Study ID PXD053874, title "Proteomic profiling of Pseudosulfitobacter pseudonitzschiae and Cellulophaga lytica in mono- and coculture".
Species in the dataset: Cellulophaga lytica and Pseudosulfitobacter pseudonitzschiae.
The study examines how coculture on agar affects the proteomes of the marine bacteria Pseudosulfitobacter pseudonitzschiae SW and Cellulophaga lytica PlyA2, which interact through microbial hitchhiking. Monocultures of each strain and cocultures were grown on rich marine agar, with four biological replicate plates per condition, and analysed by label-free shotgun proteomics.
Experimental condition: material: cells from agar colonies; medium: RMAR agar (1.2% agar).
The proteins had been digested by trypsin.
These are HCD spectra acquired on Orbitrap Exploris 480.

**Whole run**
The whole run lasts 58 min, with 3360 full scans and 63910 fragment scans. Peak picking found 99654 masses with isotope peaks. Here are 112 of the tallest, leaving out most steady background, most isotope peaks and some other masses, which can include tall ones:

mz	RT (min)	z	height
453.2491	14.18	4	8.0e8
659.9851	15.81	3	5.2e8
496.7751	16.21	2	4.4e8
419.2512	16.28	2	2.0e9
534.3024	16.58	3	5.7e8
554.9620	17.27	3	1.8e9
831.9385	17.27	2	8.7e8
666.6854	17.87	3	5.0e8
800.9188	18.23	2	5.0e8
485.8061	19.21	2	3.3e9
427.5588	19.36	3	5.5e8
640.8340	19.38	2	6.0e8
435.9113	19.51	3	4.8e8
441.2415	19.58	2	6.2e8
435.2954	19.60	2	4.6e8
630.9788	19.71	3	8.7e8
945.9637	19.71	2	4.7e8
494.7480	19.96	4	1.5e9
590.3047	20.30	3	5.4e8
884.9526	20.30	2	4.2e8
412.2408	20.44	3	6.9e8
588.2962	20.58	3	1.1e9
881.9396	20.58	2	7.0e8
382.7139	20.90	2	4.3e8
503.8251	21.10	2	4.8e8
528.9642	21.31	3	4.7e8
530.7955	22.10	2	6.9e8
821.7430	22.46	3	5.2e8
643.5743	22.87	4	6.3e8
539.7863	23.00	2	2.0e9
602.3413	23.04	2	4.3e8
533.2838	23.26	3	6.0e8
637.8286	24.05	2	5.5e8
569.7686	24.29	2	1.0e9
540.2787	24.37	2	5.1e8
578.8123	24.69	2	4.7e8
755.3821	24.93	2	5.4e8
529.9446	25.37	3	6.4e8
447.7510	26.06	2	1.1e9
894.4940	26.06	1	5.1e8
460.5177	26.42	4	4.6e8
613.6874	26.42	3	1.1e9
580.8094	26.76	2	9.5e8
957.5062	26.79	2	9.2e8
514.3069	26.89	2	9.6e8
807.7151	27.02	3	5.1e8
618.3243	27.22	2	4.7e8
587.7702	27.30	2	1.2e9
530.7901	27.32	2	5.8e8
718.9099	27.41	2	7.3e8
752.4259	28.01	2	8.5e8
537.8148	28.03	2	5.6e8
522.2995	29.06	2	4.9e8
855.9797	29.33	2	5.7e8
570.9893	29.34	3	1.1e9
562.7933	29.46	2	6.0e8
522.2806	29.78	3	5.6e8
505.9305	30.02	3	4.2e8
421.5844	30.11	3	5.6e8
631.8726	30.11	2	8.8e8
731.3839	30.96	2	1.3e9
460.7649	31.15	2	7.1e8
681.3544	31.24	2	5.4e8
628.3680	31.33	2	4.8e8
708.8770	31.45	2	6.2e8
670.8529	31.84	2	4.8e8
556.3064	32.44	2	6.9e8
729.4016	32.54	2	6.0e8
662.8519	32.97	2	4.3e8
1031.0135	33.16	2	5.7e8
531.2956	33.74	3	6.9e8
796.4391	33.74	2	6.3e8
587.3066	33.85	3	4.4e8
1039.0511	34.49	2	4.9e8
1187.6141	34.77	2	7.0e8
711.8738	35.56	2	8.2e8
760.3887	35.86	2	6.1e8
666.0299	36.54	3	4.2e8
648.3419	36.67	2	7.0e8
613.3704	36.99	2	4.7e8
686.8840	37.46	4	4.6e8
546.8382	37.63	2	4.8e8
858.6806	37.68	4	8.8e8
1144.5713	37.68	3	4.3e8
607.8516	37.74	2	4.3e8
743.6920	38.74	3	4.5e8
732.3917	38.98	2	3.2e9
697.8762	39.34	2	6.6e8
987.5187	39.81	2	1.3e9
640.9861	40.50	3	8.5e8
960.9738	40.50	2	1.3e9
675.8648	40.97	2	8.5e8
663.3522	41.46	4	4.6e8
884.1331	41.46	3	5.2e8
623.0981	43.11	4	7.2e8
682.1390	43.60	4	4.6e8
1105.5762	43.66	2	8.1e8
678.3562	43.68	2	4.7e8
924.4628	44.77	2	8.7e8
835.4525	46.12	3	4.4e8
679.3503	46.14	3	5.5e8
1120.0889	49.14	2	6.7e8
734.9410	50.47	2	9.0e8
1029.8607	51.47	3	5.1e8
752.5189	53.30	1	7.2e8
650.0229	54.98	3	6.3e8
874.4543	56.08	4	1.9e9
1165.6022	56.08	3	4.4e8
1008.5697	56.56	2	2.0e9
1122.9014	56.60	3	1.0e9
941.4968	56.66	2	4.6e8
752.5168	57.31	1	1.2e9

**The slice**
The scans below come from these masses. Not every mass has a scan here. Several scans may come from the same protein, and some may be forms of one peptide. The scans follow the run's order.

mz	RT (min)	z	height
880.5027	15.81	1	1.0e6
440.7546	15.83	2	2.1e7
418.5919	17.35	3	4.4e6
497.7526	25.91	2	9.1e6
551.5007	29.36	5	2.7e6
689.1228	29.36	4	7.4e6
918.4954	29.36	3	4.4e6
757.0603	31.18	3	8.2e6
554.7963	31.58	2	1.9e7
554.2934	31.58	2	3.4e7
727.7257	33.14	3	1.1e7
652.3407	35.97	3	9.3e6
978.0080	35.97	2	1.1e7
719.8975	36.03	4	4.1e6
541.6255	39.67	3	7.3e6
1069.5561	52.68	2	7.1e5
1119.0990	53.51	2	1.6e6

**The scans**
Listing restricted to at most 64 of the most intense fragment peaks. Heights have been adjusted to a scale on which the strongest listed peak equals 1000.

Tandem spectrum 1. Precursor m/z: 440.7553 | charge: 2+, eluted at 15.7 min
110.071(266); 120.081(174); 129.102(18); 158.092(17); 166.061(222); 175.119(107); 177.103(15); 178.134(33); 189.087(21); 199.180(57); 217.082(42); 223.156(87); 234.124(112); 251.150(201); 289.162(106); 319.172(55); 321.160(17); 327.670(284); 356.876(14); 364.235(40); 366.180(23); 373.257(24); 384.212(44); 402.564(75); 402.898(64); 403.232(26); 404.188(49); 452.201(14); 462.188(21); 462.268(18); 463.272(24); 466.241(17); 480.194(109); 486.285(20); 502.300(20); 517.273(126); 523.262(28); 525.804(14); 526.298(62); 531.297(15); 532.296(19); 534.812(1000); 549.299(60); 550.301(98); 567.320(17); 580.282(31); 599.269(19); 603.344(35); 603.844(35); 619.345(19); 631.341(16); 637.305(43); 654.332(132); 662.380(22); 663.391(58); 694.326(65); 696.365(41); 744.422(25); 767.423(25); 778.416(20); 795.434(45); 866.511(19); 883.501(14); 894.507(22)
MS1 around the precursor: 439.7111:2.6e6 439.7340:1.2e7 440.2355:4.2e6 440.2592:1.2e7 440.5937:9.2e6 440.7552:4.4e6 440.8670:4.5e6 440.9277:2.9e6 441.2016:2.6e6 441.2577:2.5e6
Peaks accounted for: 175.119 is y1, 289.162 is y2, 404.188 is y3, 517.273 is y4, 654.332 is y5, 327.670 is y5^2, 767.423 is y6, 384.212 is y6^2, 364.235 is b3, 158.092 is y1-NH3, 637.305 is y5-NH3, 199.180 is a2, 366.180 is int(HLD), 110.071 is immonium H
Possible peptides: {"LLHLDNR": "high"}
Protein: Amidohydrolase (Celly_0272, F0RH69)

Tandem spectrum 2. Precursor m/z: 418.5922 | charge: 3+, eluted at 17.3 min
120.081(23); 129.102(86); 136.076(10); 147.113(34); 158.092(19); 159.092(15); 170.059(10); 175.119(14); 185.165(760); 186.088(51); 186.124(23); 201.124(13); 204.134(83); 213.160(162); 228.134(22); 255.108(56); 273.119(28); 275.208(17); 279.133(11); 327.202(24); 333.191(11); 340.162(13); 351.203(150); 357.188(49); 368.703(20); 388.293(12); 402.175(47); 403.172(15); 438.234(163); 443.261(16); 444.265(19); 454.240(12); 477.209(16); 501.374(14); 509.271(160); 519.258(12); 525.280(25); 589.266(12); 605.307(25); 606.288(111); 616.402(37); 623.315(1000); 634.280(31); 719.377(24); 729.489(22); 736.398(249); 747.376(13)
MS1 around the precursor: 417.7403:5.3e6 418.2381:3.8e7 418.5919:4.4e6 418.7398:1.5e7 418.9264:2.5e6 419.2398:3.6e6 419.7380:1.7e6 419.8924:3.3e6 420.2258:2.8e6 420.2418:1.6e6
Peaks accounted for: 147.113 is y1, 275.208 is y2, 388.293 is y3, 501.374 is y4, 616.402 is y5, 729.489 is y6, 357.188 is b3, 454.240 is b4, 525.280 is b5, 129.102 is y1-H2O, 340.162 is b3-NH3
Possible peptides: {"KNNPAIDILKK": "fairly high"}
Protein: TonB-dependent receptor plug (Celly_1957, F0RD78)
Probable second peptide in the scan: VINASFGK [z=2] - 204.134 is y2, 213.160 is b2, 327.202 is b3, 351.203 is y3, 438.234 is y4, 509.271 is y5, 623.315 is y6, 736.398 is y7

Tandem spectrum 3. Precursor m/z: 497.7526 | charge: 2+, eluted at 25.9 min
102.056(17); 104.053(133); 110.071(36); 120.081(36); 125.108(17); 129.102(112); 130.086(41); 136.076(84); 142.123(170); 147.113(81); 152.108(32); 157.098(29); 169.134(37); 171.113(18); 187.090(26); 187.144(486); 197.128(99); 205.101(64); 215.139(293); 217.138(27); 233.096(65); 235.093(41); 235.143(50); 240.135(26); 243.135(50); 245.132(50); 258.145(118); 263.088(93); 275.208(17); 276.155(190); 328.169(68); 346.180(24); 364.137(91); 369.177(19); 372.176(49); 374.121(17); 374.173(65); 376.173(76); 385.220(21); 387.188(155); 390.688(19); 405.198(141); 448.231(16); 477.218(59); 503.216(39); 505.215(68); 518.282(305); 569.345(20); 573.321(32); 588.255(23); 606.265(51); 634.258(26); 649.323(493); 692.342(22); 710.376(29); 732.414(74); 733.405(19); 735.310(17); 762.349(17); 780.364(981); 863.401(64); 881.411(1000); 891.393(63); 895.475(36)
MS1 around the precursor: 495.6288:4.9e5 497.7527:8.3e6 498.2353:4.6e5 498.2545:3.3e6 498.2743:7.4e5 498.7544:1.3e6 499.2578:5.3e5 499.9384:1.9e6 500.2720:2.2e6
Peaks accounted for: 147.113 is y1, 276.155 is y2, 405.198 is y3, 518.282 is y4, 649.323 is y5, 780.364 is y6, 390.688 is y6^2, 881.411 is y7, 215.139 is b2, 346.180 is b3, 477.218 is b4, 129.102 is y1-H2O, 130.086 is y1-NH3, 258.145 is y2-H2O, 387.188 is y3-H2O, 762.349 is y6-H2O, 863.401 is y7-H2O, 197.128 is b2-H2O, 328.169 is b3-H2O, 187.144 is a2, 205.101 is int(TM-CO), 217.138 is int(ML-CO), 233.096 is int(TM), 235.093 is int(MM-CO), 243.135 is int(LE), 245.132 is int(ML), 263.088 is int(MM), 364.137 is int(TMM), 372.176 is int(LEE), 374.173 is int(MLE), 376.173 is int(MML), 503.216 is int(MLEE), 505.215 is int(MMLE), 102.056 is immonium E, 104.053 is immonium M
Possible peptides: {"ITMMLEEK": "high"}
Protein: Amidohydrolase (Celly_0272, F0RH69)

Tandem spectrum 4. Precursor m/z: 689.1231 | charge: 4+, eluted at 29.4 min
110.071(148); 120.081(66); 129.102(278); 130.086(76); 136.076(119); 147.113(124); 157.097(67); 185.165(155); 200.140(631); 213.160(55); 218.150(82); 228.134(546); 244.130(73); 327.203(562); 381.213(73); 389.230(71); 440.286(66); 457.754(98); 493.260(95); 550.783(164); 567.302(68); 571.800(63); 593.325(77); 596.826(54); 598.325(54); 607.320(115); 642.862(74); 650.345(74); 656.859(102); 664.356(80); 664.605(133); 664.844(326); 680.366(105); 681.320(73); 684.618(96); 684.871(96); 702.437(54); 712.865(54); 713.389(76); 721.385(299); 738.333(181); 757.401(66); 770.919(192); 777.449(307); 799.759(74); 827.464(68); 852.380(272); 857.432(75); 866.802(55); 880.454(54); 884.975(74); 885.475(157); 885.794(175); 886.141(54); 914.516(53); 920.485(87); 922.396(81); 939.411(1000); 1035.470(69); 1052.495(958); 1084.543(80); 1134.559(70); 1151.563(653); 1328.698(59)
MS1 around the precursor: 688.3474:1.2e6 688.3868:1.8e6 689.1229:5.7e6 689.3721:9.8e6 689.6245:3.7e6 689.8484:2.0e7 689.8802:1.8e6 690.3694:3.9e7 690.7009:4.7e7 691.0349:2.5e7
Peaks accounted for: 147.113 is y1, 218.150 is y2, 381.213 is y3, 777.449 is y7, 389.230 is y7^2, 914.516 is y8, 571.800 is y10^2, 1328.698 is y11, 664.844 is y11^2, 721.385 is y12^2, 770.919 is y13^2, 827.464 is y14^2, 884.975 is y15^2, 799.759 is y21^3, 885.475 is y24^3, 664.356 is y24^4, 157.097 is b2, 244.130 is b3, 457.754 is b9^2, 493.260 is b10^2, 550.783 is b11^2, 607.320 is b12^2, 656.859 is b13^2, 713.389 is b14^2, 920.485 is b17^2, 130.086 is y1-NH3, 200.140 is y2-H2O, 712.865 is y12-NH3^2, 598.325 is b12-H2O^2, 129.102 is a2, 684.618 is prec-H2O^4, 684.871 is prec-NH3^4, 110.071 is immonium H, 136.076 is immonium Y, 664.605 is y24^4 iso1
Possible peptides: {"VGSIKEGKDADLVLWNNHPLSVYAK": "high"}
Protein: Amidohydrolase (Celly_0272, F0RH69)
Probable second peptide in the scan: NIVISNGGMNFGR [z=2] - 228.134 is b2, 327.203 is b3, 440.286 is b4, 681.320 is y6, 738.333 is y7, 852.380 is y8, 939.411 is y9, 1052.495 is y10, 1151.563 is y11

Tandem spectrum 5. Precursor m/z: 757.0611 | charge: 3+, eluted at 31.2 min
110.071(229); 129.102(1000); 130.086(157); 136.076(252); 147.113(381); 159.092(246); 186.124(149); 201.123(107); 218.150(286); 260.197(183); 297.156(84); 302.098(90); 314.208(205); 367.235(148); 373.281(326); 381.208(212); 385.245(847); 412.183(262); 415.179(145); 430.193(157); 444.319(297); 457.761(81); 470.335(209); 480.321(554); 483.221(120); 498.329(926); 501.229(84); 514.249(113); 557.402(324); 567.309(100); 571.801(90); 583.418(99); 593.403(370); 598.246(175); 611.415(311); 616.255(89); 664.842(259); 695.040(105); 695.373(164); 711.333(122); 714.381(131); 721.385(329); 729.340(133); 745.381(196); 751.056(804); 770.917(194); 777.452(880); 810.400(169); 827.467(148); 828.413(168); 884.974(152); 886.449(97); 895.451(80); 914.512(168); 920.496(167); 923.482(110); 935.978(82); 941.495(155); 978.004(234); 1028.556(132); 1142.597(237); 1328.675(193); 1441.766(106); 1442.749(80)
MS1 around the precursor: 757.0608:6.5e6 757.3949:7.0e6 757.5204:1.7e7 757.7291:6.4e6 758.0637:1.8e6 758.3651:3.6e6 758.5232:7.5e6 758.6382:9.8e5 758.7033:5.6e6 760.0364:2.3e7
Compared with scan 4, this peptide measures about 484.30 Da lighter. Shared peaks include scan 4's y8, y10^2, y11, y11^2, y12^2, y13^2, y14^2 and y15^2.
Peaks accounted for: 147.113 is y1, 218.150 is y2, 381.208 is y3, 567.309 is y5, 777.452 is y7, 914.512 is y8, 457.761 is y8^2, 1028.556 is y9, 1142.597 is y10, 571.801 is y10^2, 1328.675 is y11, 664.842 is y11^2, 1441.766 is y12, 721.385 is y12^2, 770.917 is y13^2, 827.467 is y14^2, 884.974 is y15^2, 920.496 is y16^2, 978.004 is y17^2, 695.040 is y18^3, 430.193 is b4, 501.229 is b5, 616.255 is b6, 729.340 is b7, 828.413 is b8, 941.495 is b9, 895.451 is b16^2, 129.102 is y1-H2O, 130.086 is y1-NH3, 201.123 is y2-NH3, 297.156 is b3-H2O, 412.183 is b4-H2O, 483.221 is b5-H2O, 598.246 is b6-H2O, 711.333 is b7-H2O, 810.400 is b8-H2O, 923.482 is b9-H2O, 886.449 is b16-H2O^2, 935.978 is b17-H2O^2, 751.056 is prec-H2O^3, 186.124 is int(GK), 302.098 is int(DAD), 110.071 is immonium H, 136.076 is immonium Y, 159.092 is immonium W, 695.373 is y18^3 iso1
Possible peptides: {"EGKDADLVLWNNHPLSVYAK": "high"}
Protein: Amidohydrolase (Celly_0272, F0RH69)

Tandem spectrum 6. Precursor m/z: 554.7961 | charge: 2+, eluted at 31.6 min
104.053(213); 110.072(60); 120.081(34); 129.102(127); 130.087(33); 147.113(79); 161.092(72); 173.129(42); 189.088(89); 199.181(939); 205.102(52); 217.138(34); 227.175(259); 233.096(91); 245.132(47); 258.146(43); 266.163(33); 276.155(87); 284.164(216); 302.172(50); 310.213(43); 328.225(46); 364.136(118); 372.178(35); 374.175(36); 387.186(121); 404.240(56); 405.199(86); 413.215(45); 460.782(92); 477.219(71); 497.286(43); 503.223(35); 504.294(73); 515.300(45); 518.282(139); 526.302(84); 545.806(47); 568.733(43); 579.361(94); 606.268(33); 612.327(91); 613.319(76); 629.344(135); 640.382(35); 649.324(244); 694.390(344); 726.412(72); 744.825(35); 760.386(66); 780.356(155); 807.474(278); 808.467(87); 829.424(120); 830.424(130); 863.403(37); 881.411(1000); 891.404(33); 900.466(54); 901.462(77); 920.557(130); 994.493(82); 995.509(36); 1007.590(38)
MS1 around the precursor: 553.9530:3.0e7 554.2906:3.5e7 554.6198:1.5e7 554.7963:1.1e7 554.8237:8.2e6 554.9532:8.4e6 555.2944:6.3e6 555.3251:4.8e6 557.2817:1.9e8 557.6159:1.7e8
Peaks accounted for: 147.113 is y1, 276.155 is y2, 405.199 is y3, 518.282 is y4, 649.324 is y5, 780.356 is y6, 881.411 is y7, 994.493 is y8, 227.175 is b2, 328.225 is b3, 129.102 is y1-H2O, 130.087 is y1-NH3, 258.146 is y2-H2O, 387.186 is y3-H2O, 863.403 is y7-H2O, 310.213 is b3-H2O, 199.181 is a2, 205.102 is int(TM-CO), 217.138 is int(ML-CO), 233.096 is int(TM), 245.132 is int(ML), 364.136 is int(TMM), 372.178 is int(LEE), 374.175 is int(MLE), 477.219 is int(ITMM), 104.053 is immonium M
Possible peptides: {"LITMMLEEK as its M+1 isotope": "high"}
Protein: Amidohydrolase (Celly_0272, F0RH69)

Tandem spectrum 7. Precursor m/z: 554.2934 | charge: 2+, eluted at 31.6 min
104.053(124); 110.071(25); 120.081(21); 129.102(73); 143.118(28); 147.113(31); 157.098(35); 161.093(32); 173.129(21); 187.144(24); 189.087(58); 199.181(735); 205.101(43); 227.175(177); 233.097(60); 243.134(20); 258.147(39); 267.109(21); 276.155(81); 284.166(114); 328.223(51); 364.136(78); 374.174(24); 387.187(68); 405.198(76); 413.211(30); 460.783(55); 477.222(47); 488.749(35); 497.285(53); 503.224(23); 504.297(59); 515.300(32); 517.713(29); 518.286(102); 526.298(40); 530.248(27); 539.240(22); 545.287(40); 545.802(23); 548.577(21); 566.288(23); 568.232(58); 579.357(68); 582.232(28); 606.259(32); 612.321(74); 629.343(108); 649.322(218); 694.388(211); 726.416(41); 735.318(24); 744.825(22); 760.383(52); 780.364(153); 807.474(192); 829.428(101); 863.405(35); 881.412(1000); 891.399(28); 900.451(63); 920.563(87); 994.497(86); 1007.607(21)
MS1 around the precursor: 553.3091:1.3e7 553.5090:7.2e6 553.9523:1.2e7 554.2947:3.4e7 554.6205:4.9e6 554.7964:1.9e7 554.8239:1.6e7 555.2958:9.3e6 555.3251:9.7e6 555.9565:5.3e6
Compared with scan 3, this peptide measures about 113.08 Da heavier. Recurring here: that scan's y1, y2, y3, y4, y5, y6 and y7. Shifted by that mass: that scan's b2 to 328.223 (b3 here).
Peaks accounted for: 147.113 is y1, 276.155 is y2, 405.198 is y3, 518.286 is y4, 649.322 is y5, 780.364 is y6, 881.412 is y7, 994.497 is y8, 227.175 is b2, 328.223 is b3, 129.102 is y1-H2O, 258.147 is y2-H2O, 387.187 is y3-H2O, 863.405 is y7-H2O, 488.749 is y8-H2O^2, 199.181 is a2, 545.287 is prec-H2O^2, 205.101 is int(TM-CO), 233.097 is int(TM), 243.134 is int(LE), 364.136 is int(TMM), 374.174 is int(MLE), 477.222 is int(ITMM), 104.053 is immonium M
Possible peptides: {"LITMMLEEK": "high"}
Protein: Amidohydrolase (Celly_0272, F0RH69)

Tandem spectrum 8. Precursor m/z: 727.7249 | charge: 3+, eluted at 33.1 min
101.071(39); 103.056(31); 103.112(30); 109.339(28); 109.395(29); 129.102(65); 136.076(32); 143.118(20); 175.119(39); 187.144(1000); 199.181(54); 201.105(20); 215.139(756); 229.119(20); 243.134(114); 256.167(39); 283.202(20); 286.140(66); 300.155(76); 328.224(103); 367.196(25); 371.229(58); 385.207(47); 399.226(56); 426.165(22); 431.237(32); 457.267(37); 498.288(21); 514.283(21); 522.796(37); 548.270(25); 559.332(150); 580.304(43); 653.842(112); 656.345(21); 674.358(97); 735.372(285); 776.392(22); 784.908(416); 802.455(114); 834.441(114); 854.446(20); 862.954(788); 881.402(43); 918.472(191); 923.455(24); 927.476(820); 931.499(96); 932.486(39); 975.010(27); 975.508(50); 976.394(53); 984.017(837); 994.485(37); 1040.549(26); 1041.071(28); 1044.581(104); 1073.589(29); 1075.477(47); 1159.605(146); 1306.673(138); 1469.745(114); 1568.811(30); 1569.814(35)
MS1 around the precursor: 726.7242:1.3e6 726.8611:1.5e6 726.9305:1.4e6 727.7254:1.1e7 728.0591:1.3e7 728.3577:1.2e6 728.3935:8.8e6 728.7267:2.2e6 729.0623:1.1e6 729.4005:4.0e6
Peaks accounted for: 175.119 is y1, 431.237 is y3, 559.332 is y4, 674.358 is y5, 802.455 is y6, 931.499 is y7, 1044.581 is y8, 522.796 is y8^2, 1159.605 is y9, 580.304 is y9^2, 1306.673 is y10, 653.842 is y10^2, 1469.745 is y11, 735.372 is y11^2, 1568.811 is y12, 784.908 is y12^2, 834.441 is y13^2, 862.954 is y14^2, 927.476 is y15^2, 984.017 is y16^2, 215.139 is b2, 328.224 is b3, 457.267 is b4, 514.283 is b5, 656.345 is y5-H2O, 776.392 is y12-NH3^2, 854.446 is y14-NH3^2, 918.472 is y15-H2O^2, 975.010 is y16-H2O^2, 975.508 is y16-NH3^2, 187.144 is a2, 229.119 is int(DL), 243.134 is int(IE), 256.167 is int(GVV), 286.140 is int(EGV), 300.155 is int(IEG), 371.229 is int(LEK), 385.207 is int(EGVV), 399.226 is int(IEGV), 426.165 is int(YFD), 101.071 is immonium Q, 136.076 is immonium Y, 1569.814 is y12 iso1
Possible peptides: {"TLIEGVVYFDLEKDKQQR": "high"}
Protein: Amidohydrolase (Celly_0272, F0RH69)

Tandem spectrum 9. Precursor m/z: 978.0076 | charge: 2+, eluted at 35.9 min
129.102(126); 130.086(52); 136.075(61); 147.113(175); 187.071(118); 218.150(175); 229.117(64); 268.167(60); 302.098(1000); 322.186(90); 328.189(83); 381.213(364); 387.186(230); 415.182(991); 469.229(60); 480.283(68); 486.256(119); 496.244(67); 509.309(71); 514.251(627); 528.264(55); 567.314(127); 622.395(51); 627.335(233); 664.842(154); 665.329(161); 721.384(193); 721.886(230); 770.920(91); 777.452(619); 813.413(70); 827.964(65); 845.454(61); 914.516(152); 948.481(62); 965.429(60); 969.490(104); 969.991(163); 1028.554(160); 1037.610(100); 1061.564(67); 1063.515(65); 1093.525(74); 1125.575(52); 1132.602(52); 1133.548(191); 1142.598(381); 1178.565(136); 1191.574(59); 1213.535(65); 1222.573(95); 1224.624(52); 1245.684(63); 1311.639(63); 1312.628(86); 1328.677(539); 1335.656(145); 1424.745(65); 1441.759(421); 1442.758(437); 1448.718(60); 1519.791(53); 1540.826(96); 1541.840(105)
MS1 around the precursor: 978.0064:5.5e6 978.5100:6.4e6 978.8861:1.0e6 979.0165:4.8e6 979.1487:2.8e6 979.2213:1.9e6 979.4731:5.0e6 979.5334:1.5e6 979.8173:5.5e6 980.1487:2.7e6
Against scan 5, this peptide measures about 314.16 Da lighter. Recurring here: that scan's y8, y9, y10, y11, y11^2, y12, y12^2 and y13^2. Moved by the same mass: scan 5's b5 to 187.071 (b2 here), b6 to 302.098 (b3 here), b7 to 415.182 (b4 here), b8 to 514.251 (b5 here), b9 to 627.335 (b6 here).
Peaks accounted for: 147.113 is y1, 218.150 is y2, 381.213 is y3, 480.283 is y4, 567.314 is y5, 777.452 is y7, 914.516 is y8, 1028.554 is y9, 1142.598 is y10, 1328.677 is y11, 664.842 is y11^2, 1441.759 is y12, 721.384 is y12^2, 1540.826 is y13, 770.920 is y13^2, 187.071 is b2, 302.098 is b3, 415.182 is b4, 514.251 is b5, 627.335 is b6, 813.413 is b7, 1178.565 is b10, 129.102 is y1-H2O, 130.086 is y1-NH3, 1125.575 is y10-NH3, 1311.639 is y11-NH3, 1424.745 is y12-NH3, 496.244 is b5-H2O, 387.186 is a4, 486.256 is a5, 969.490 is prec-NH3^2, 229.117 is int(DL), 328.189 is int(DLV), 136.075 is immonium Y, 721.886 is y12^2 iso1, 969.991 is prec-NH3^2 iso1, 1442.758 is y12 iso1, 1541.840 is y13 iso1
Possible peptides: {"DADLVLWNNHPLSVYAK": "high"}
Protein: Amidohydrolase (Celly_0272, F0RH69)

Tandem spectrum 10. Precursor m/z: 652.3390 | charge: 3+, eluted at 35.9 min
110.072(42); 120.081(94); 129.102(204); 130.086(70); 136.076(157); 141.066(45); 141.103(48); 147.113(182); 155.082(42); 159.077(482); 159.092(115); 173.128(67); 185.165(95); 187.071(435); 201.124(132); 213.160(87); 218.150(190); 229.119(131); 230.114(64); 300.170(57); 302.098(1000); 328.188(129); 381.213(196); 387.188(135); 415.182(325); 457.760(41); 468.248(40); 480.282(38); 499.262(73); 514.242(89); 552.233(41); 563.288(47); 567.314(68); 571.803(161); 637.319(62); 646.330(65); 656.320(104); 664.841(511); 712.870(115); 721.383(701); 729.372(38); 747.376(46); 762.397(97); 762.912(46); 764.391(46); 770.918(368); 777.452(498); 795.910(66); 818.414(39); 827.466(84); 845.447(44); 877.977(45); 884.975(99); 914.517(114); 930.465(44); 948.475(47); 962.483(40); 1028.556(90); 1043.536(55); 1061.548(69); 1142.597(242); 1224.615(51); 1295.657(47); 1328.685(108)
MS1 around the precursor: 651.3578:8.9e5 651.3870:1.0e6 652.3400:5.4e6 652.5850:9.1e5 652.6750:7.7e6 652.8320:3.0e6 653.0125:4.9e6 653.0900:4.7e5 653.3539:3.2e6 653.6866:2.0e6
Same neutral mass as scan 9, at another charge and at about the same time. Shared peaks include scan 9's y7, y8, y9, y10, y11, y11^2, y12^2 and y13^2.
Peaks accounted for: 147.113 is y1, 218.150 is y2, 381.213 is y3, 480.282 is y4, 567.314 is y5, 777.452 is y7, 914.517 is y8, 457.760 is y8^2, 1028.556 is y9, 1142.597 is y10, 571.803 is y10^2, 1328.685 is y11, 664.841 is y11^2, 721.383 is y12^2, 770.918 is y13^2, 827.466 is y14^2, 884.975 is y15^2, 187.071 is b2, 302.098 is b3, 415.182 is b4, 129.102 is y1-H2O, 130.086 is y1-NH3, 201.124 is y2-NH3, 563.288 is y10-NH3^2, 712.870 is y12-NH3^2, 159.077 is a2, 387.188 is a4, 646.330 is prec-H2O^3, 185.165 is int(LV-CO), 213.160 is int(LV), 229.119 is int(DL), 300.170 is int(LW), 328.188 is int(DLV), 552.233 is int(WNNH), 110.072 is immonium H, 136.076 is immonium Y, 159.092 is immonium W
Possible peptides: {"DADLVLWNNHPLSVYAK": "high"}
Protein: Amidohydrolase (Celly_0272, F0RH69)

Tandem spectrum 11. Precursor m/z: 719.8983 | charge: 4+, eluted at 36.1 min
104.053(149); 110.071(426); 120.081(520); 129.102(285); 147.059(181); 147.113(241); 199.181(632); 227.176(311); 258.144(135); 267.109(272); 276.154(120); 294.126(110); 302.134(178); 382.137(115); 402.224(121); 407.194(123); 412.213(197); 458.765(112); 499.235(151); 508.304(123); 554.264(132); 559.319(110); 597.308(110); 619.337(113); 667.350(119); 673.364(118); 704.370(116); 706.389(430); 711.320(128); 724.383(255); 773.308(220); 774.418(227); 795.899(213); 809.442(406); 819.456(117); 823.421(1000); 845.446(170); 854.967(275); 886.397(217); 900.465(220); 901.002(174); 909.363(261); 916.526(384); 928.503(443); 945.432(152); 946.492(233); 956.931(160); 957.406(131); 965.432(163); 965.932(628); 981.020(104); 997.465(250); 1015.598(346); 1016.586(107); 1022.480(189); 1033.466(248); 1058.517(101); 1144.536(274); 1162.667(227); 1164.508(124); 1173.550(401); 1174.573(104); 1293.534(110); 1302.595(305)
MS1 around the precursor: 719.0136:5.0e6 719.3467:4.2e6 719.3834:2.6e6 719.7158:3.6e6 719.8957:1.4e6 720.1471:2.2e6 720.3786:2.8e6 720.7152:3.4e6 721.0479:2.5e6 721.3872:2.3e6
Peaks accounted for: 559.319 is y5, 673.364 is y6, 774.418 is y7, 845.446 is y8, 946.492 is y9, 227.176 is b2, 724.383 is b13^2, 809.442 is b15^2, 706.389 is y14-H2O^2, 199.181 is a2, 258.144 is int(ISG), 110.071 is immonium H
Possible peptides: {"LIISGGHRQDIEQLGLSLTATNDVLGR": "fairly high"}
Protein: TonB-dependent receptor plug (Celly_1957, F0RD78)

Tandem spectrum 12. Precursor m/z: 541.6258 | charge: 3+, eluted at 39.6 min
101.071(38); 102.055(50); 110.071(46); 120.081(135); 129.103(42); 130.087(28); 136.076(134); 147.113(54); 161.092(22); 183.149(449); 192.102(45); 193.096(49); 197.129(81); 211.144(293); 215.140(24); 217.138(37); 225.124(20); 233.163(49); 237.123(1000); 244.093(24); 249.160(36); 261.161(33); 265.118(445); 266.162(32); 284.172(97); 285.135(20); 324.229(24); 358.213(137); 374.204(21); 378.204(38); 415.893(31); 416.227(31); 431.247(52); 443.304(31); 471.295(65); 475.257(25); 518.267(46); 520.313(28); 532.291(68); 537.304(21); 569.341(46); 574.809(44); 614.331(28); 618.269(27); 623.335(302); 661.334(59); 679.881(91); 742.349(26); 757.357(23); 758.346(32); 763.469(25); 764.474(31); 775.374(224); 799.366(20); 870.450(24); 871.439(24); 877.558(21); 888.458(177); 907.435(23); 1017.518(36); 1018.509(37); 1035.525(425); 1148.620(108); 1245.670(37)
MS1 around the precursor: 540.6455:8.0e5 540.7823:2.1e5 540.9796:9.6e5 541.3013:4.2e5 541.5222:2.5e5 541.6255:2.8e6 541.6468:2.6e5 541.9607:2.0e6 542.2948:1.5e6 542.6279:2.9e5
Peaks accounted for: 147.113 is y1, 284.172 is y2, 431.247 is y3, 532.291 is y4, 661.334 is y5, 775.374 is y6, 888.458 is y7, 1035.525 is y8, 518.267 is y8^2, 1148.620 is y9, 574.809 is y9^2, 1245.670 is y10, 623.335 is y10^2, 415.893 is y10^3, 679.881 is y11^2, 265.118 is b2, 378.204 is b3, 475.257 is b4, 129.103 is y1-H2O, 130.087 is y1-NH3, 266.162 is y2-H2O, 757.357 is y6-H2O, 758.346 is y6-NH3, 870.450 is y7-H2O, 871.439 is y7-NH3, 1017.518 is y8-H2O, 1018.509 is y8-NH3, 614.331 is y10-H2O^2, 237.123 is a2, 183.149 is int(LP-CO), 211.144 is int(LP), 233.163 is int(IF-CO), 244.093 is int(NE), 261.161 is int(IF), 285.135 is int(FH), 324.229 is int(LPI), 358.213 is int(PIF), 471.295 is int(LPIF), 102.055 is immonium E, 110.071 is immonium H, 120.081 is immonium F, 136.076 is immonium Y, 416.227 is y10^3 iso1
Possible peptides: {"TYLPIFLNETFHK": "high"}
Protein: TonB-dependent receptor plug (Celly_1957, F0RD78)

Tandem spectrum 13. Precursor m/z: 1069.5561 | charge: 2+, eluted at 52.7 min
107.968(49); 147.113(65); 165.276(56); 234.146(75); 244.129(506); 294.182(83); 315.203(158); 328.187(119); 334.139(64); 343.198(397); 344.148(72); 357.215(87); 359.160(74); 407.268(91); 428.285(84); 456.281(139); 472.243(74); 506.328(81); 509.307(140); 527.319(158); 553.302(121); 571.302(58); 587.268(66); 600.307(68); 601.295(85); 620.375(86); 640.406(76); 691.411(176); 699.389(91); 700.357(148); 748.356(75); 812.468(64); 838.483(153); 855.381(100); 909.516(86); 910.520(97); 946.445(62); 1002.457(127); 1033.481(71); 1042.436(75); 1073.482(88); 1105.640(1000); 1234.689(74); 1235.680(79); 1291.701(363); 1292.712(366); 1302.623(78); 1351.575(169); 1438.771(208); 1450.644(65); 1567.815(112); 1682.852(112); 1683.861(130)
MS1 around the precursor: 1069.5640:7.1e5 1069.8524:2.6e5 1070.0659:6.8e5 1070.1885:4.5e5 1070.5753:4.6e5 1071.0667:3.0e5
Peaks accounted for: 147.113 is y1, 294.182 is y2, 407.268 is y3, 506.328 is y4, 620.375 is y5, 691.411 is y6, 838.483 is y7, 909.516 is y8, 1105.640 is y10, 1234.689 is y11, 1291.701 is y12, 1438.771 is y13, 1567.815 is y14, 1682.852 is y15, 244.129 is b3, 343.198 is b4, 456.281 is b5, 571.302 is b6, 700.357 is b7, 1033.481 is b10, 553.302 is b6-H2O, 315.203 is a4, 428.285 is a5, 328.187 is int(VLD), 334.139 is int(EFG), 910.520 is y8 iso1, 1292.712 is y12 iso1, 1683.861 is y15 iso1
Possible peptides: {"SGVVLDEFGEPVAFANVLFK": "fairly high"}
Protein: TonB-dependent receptor plug (Celly_1957, F0RD78)

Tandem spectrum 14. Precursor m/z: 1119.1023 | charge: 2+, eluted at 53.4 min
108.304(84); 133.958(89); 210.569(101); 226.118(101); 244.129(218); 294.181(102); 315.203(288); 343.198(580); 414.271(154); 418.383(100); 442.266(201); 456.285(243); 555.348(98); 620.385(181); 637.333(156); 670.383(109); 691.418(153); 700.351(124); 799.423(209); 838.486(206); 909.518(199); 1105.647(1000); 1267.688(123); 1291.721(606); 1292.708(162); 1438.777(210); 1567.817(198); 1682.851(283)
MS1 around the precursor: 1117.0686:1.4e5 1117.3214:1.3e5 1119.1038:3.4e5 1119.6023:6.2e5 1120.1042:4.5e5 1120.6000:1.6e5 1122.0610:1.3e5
Compared with scan 13, the neutral mass is about 99.09 Da heavier. Recurring here: that scan's y6, y7, y8, y10, y12, y13, y14 and y15. Shifted by that mass: scan 13's b6 to 670.383 (b7 here).
Peaks accounted for: 294.181 is y2, 620.385 is y5, 691.418 is y6, 838.486 is y7, 909.518 is y8, 1105.647 is y10, 1291.721 is y12, 1438.777 is y13, 1567.817 is y14, 1682.851 is y15, 244.129 is b3, 343.198 is b4, 442.266 is b5, 555.348 is b6, 670.383 is b7, 799.423 is b8, 226.118 is b3-H2O, 315.203 is a4, 414.271 is a5
Possible peptides: {"VSGVVLDEFGEPVAFANVLFK": "high"}
Protein: TonB-dependent receptor plug (Celly_1957, F0RD78)

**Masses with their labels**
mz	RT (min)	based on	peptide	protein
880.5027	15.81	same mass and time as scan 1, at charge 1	LLHLDNR	Amidohydrolase (F0RH69)
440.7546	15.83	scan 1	LLHLDNR	Amidohydrolase (F0RH69)
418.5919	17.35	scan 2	KNNPAIDILKK	TonB-dependent receptor plug (F0RD78)
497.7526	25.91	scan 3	ITMMLEEK	Amidohydrolase (F0RH69)
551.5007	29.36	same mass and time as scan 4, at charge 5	VGSIKEGKDADLVLWNNHPLSVYAK	Amidohydrolase (F0RH69)
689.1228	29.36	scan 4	VGSIKEGKDADLVLWNNHPLSVYAK	Amidohydrolase (F0RH69)
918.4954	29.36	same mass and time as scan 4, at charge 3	VGSIKEGKDADLVLWNNHPLSVYAK	Amidohydrolase (F0RH69)
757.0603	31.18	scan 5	EGKDADLVLWNNHPLSVYAK	Amidohydrolase (F0RH69)
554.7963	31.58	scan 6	LITMMLEEK as its M+1 isotope	Amidohydrolase (F0RH69)
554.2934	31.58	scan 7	LITMMLEEK	Amidohydrolase (F0RH69)
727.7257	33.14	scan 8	TLIEGVVYFDLEKDKQQR	Amidohydrolase (F0RH69)
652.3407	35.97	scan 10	DADLVLWNNHPLSVYAK	Amidohydrolase (F0RH69)
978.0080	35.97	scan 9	DADLVLWNNHPLSVYAK	Amidohydrolase (F0RH69)
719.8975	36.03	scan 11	LIISGGHRQDIEQLGLSLTATNDVLGR	TonB-dependent receptor plug (F0RD78)
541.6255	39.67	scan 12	TYLPIFLNETFHK	TonB-dependent receptor plug (F0RD78)
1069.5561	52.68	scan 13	SGVVLDEFGEPVAFANVLFK	TonB-dependent receptor plug (F0RD78)
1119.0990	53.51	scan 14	VSGVVLDEFGEPVAFANVLFK	TonB-dependent receptor plug (F0RD78)

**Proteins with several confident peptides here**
- Scans 1, 3, 4, 5, 6, 7, 8, 9 and 10: 7 peptides of Amidohydrolase (Celly_0272, F0RH69). These scans cover residues 889-920, 924-941 and 951-959 of its 985 residues.
- Scans 2, 11, 12, 13 and 14: 5 peptides of TonB-dependent receptor plug (Celly_1957, F0RD78). These scans cover residues 23-43, 114-124, 184-196 and 514-540 of its 832 residues.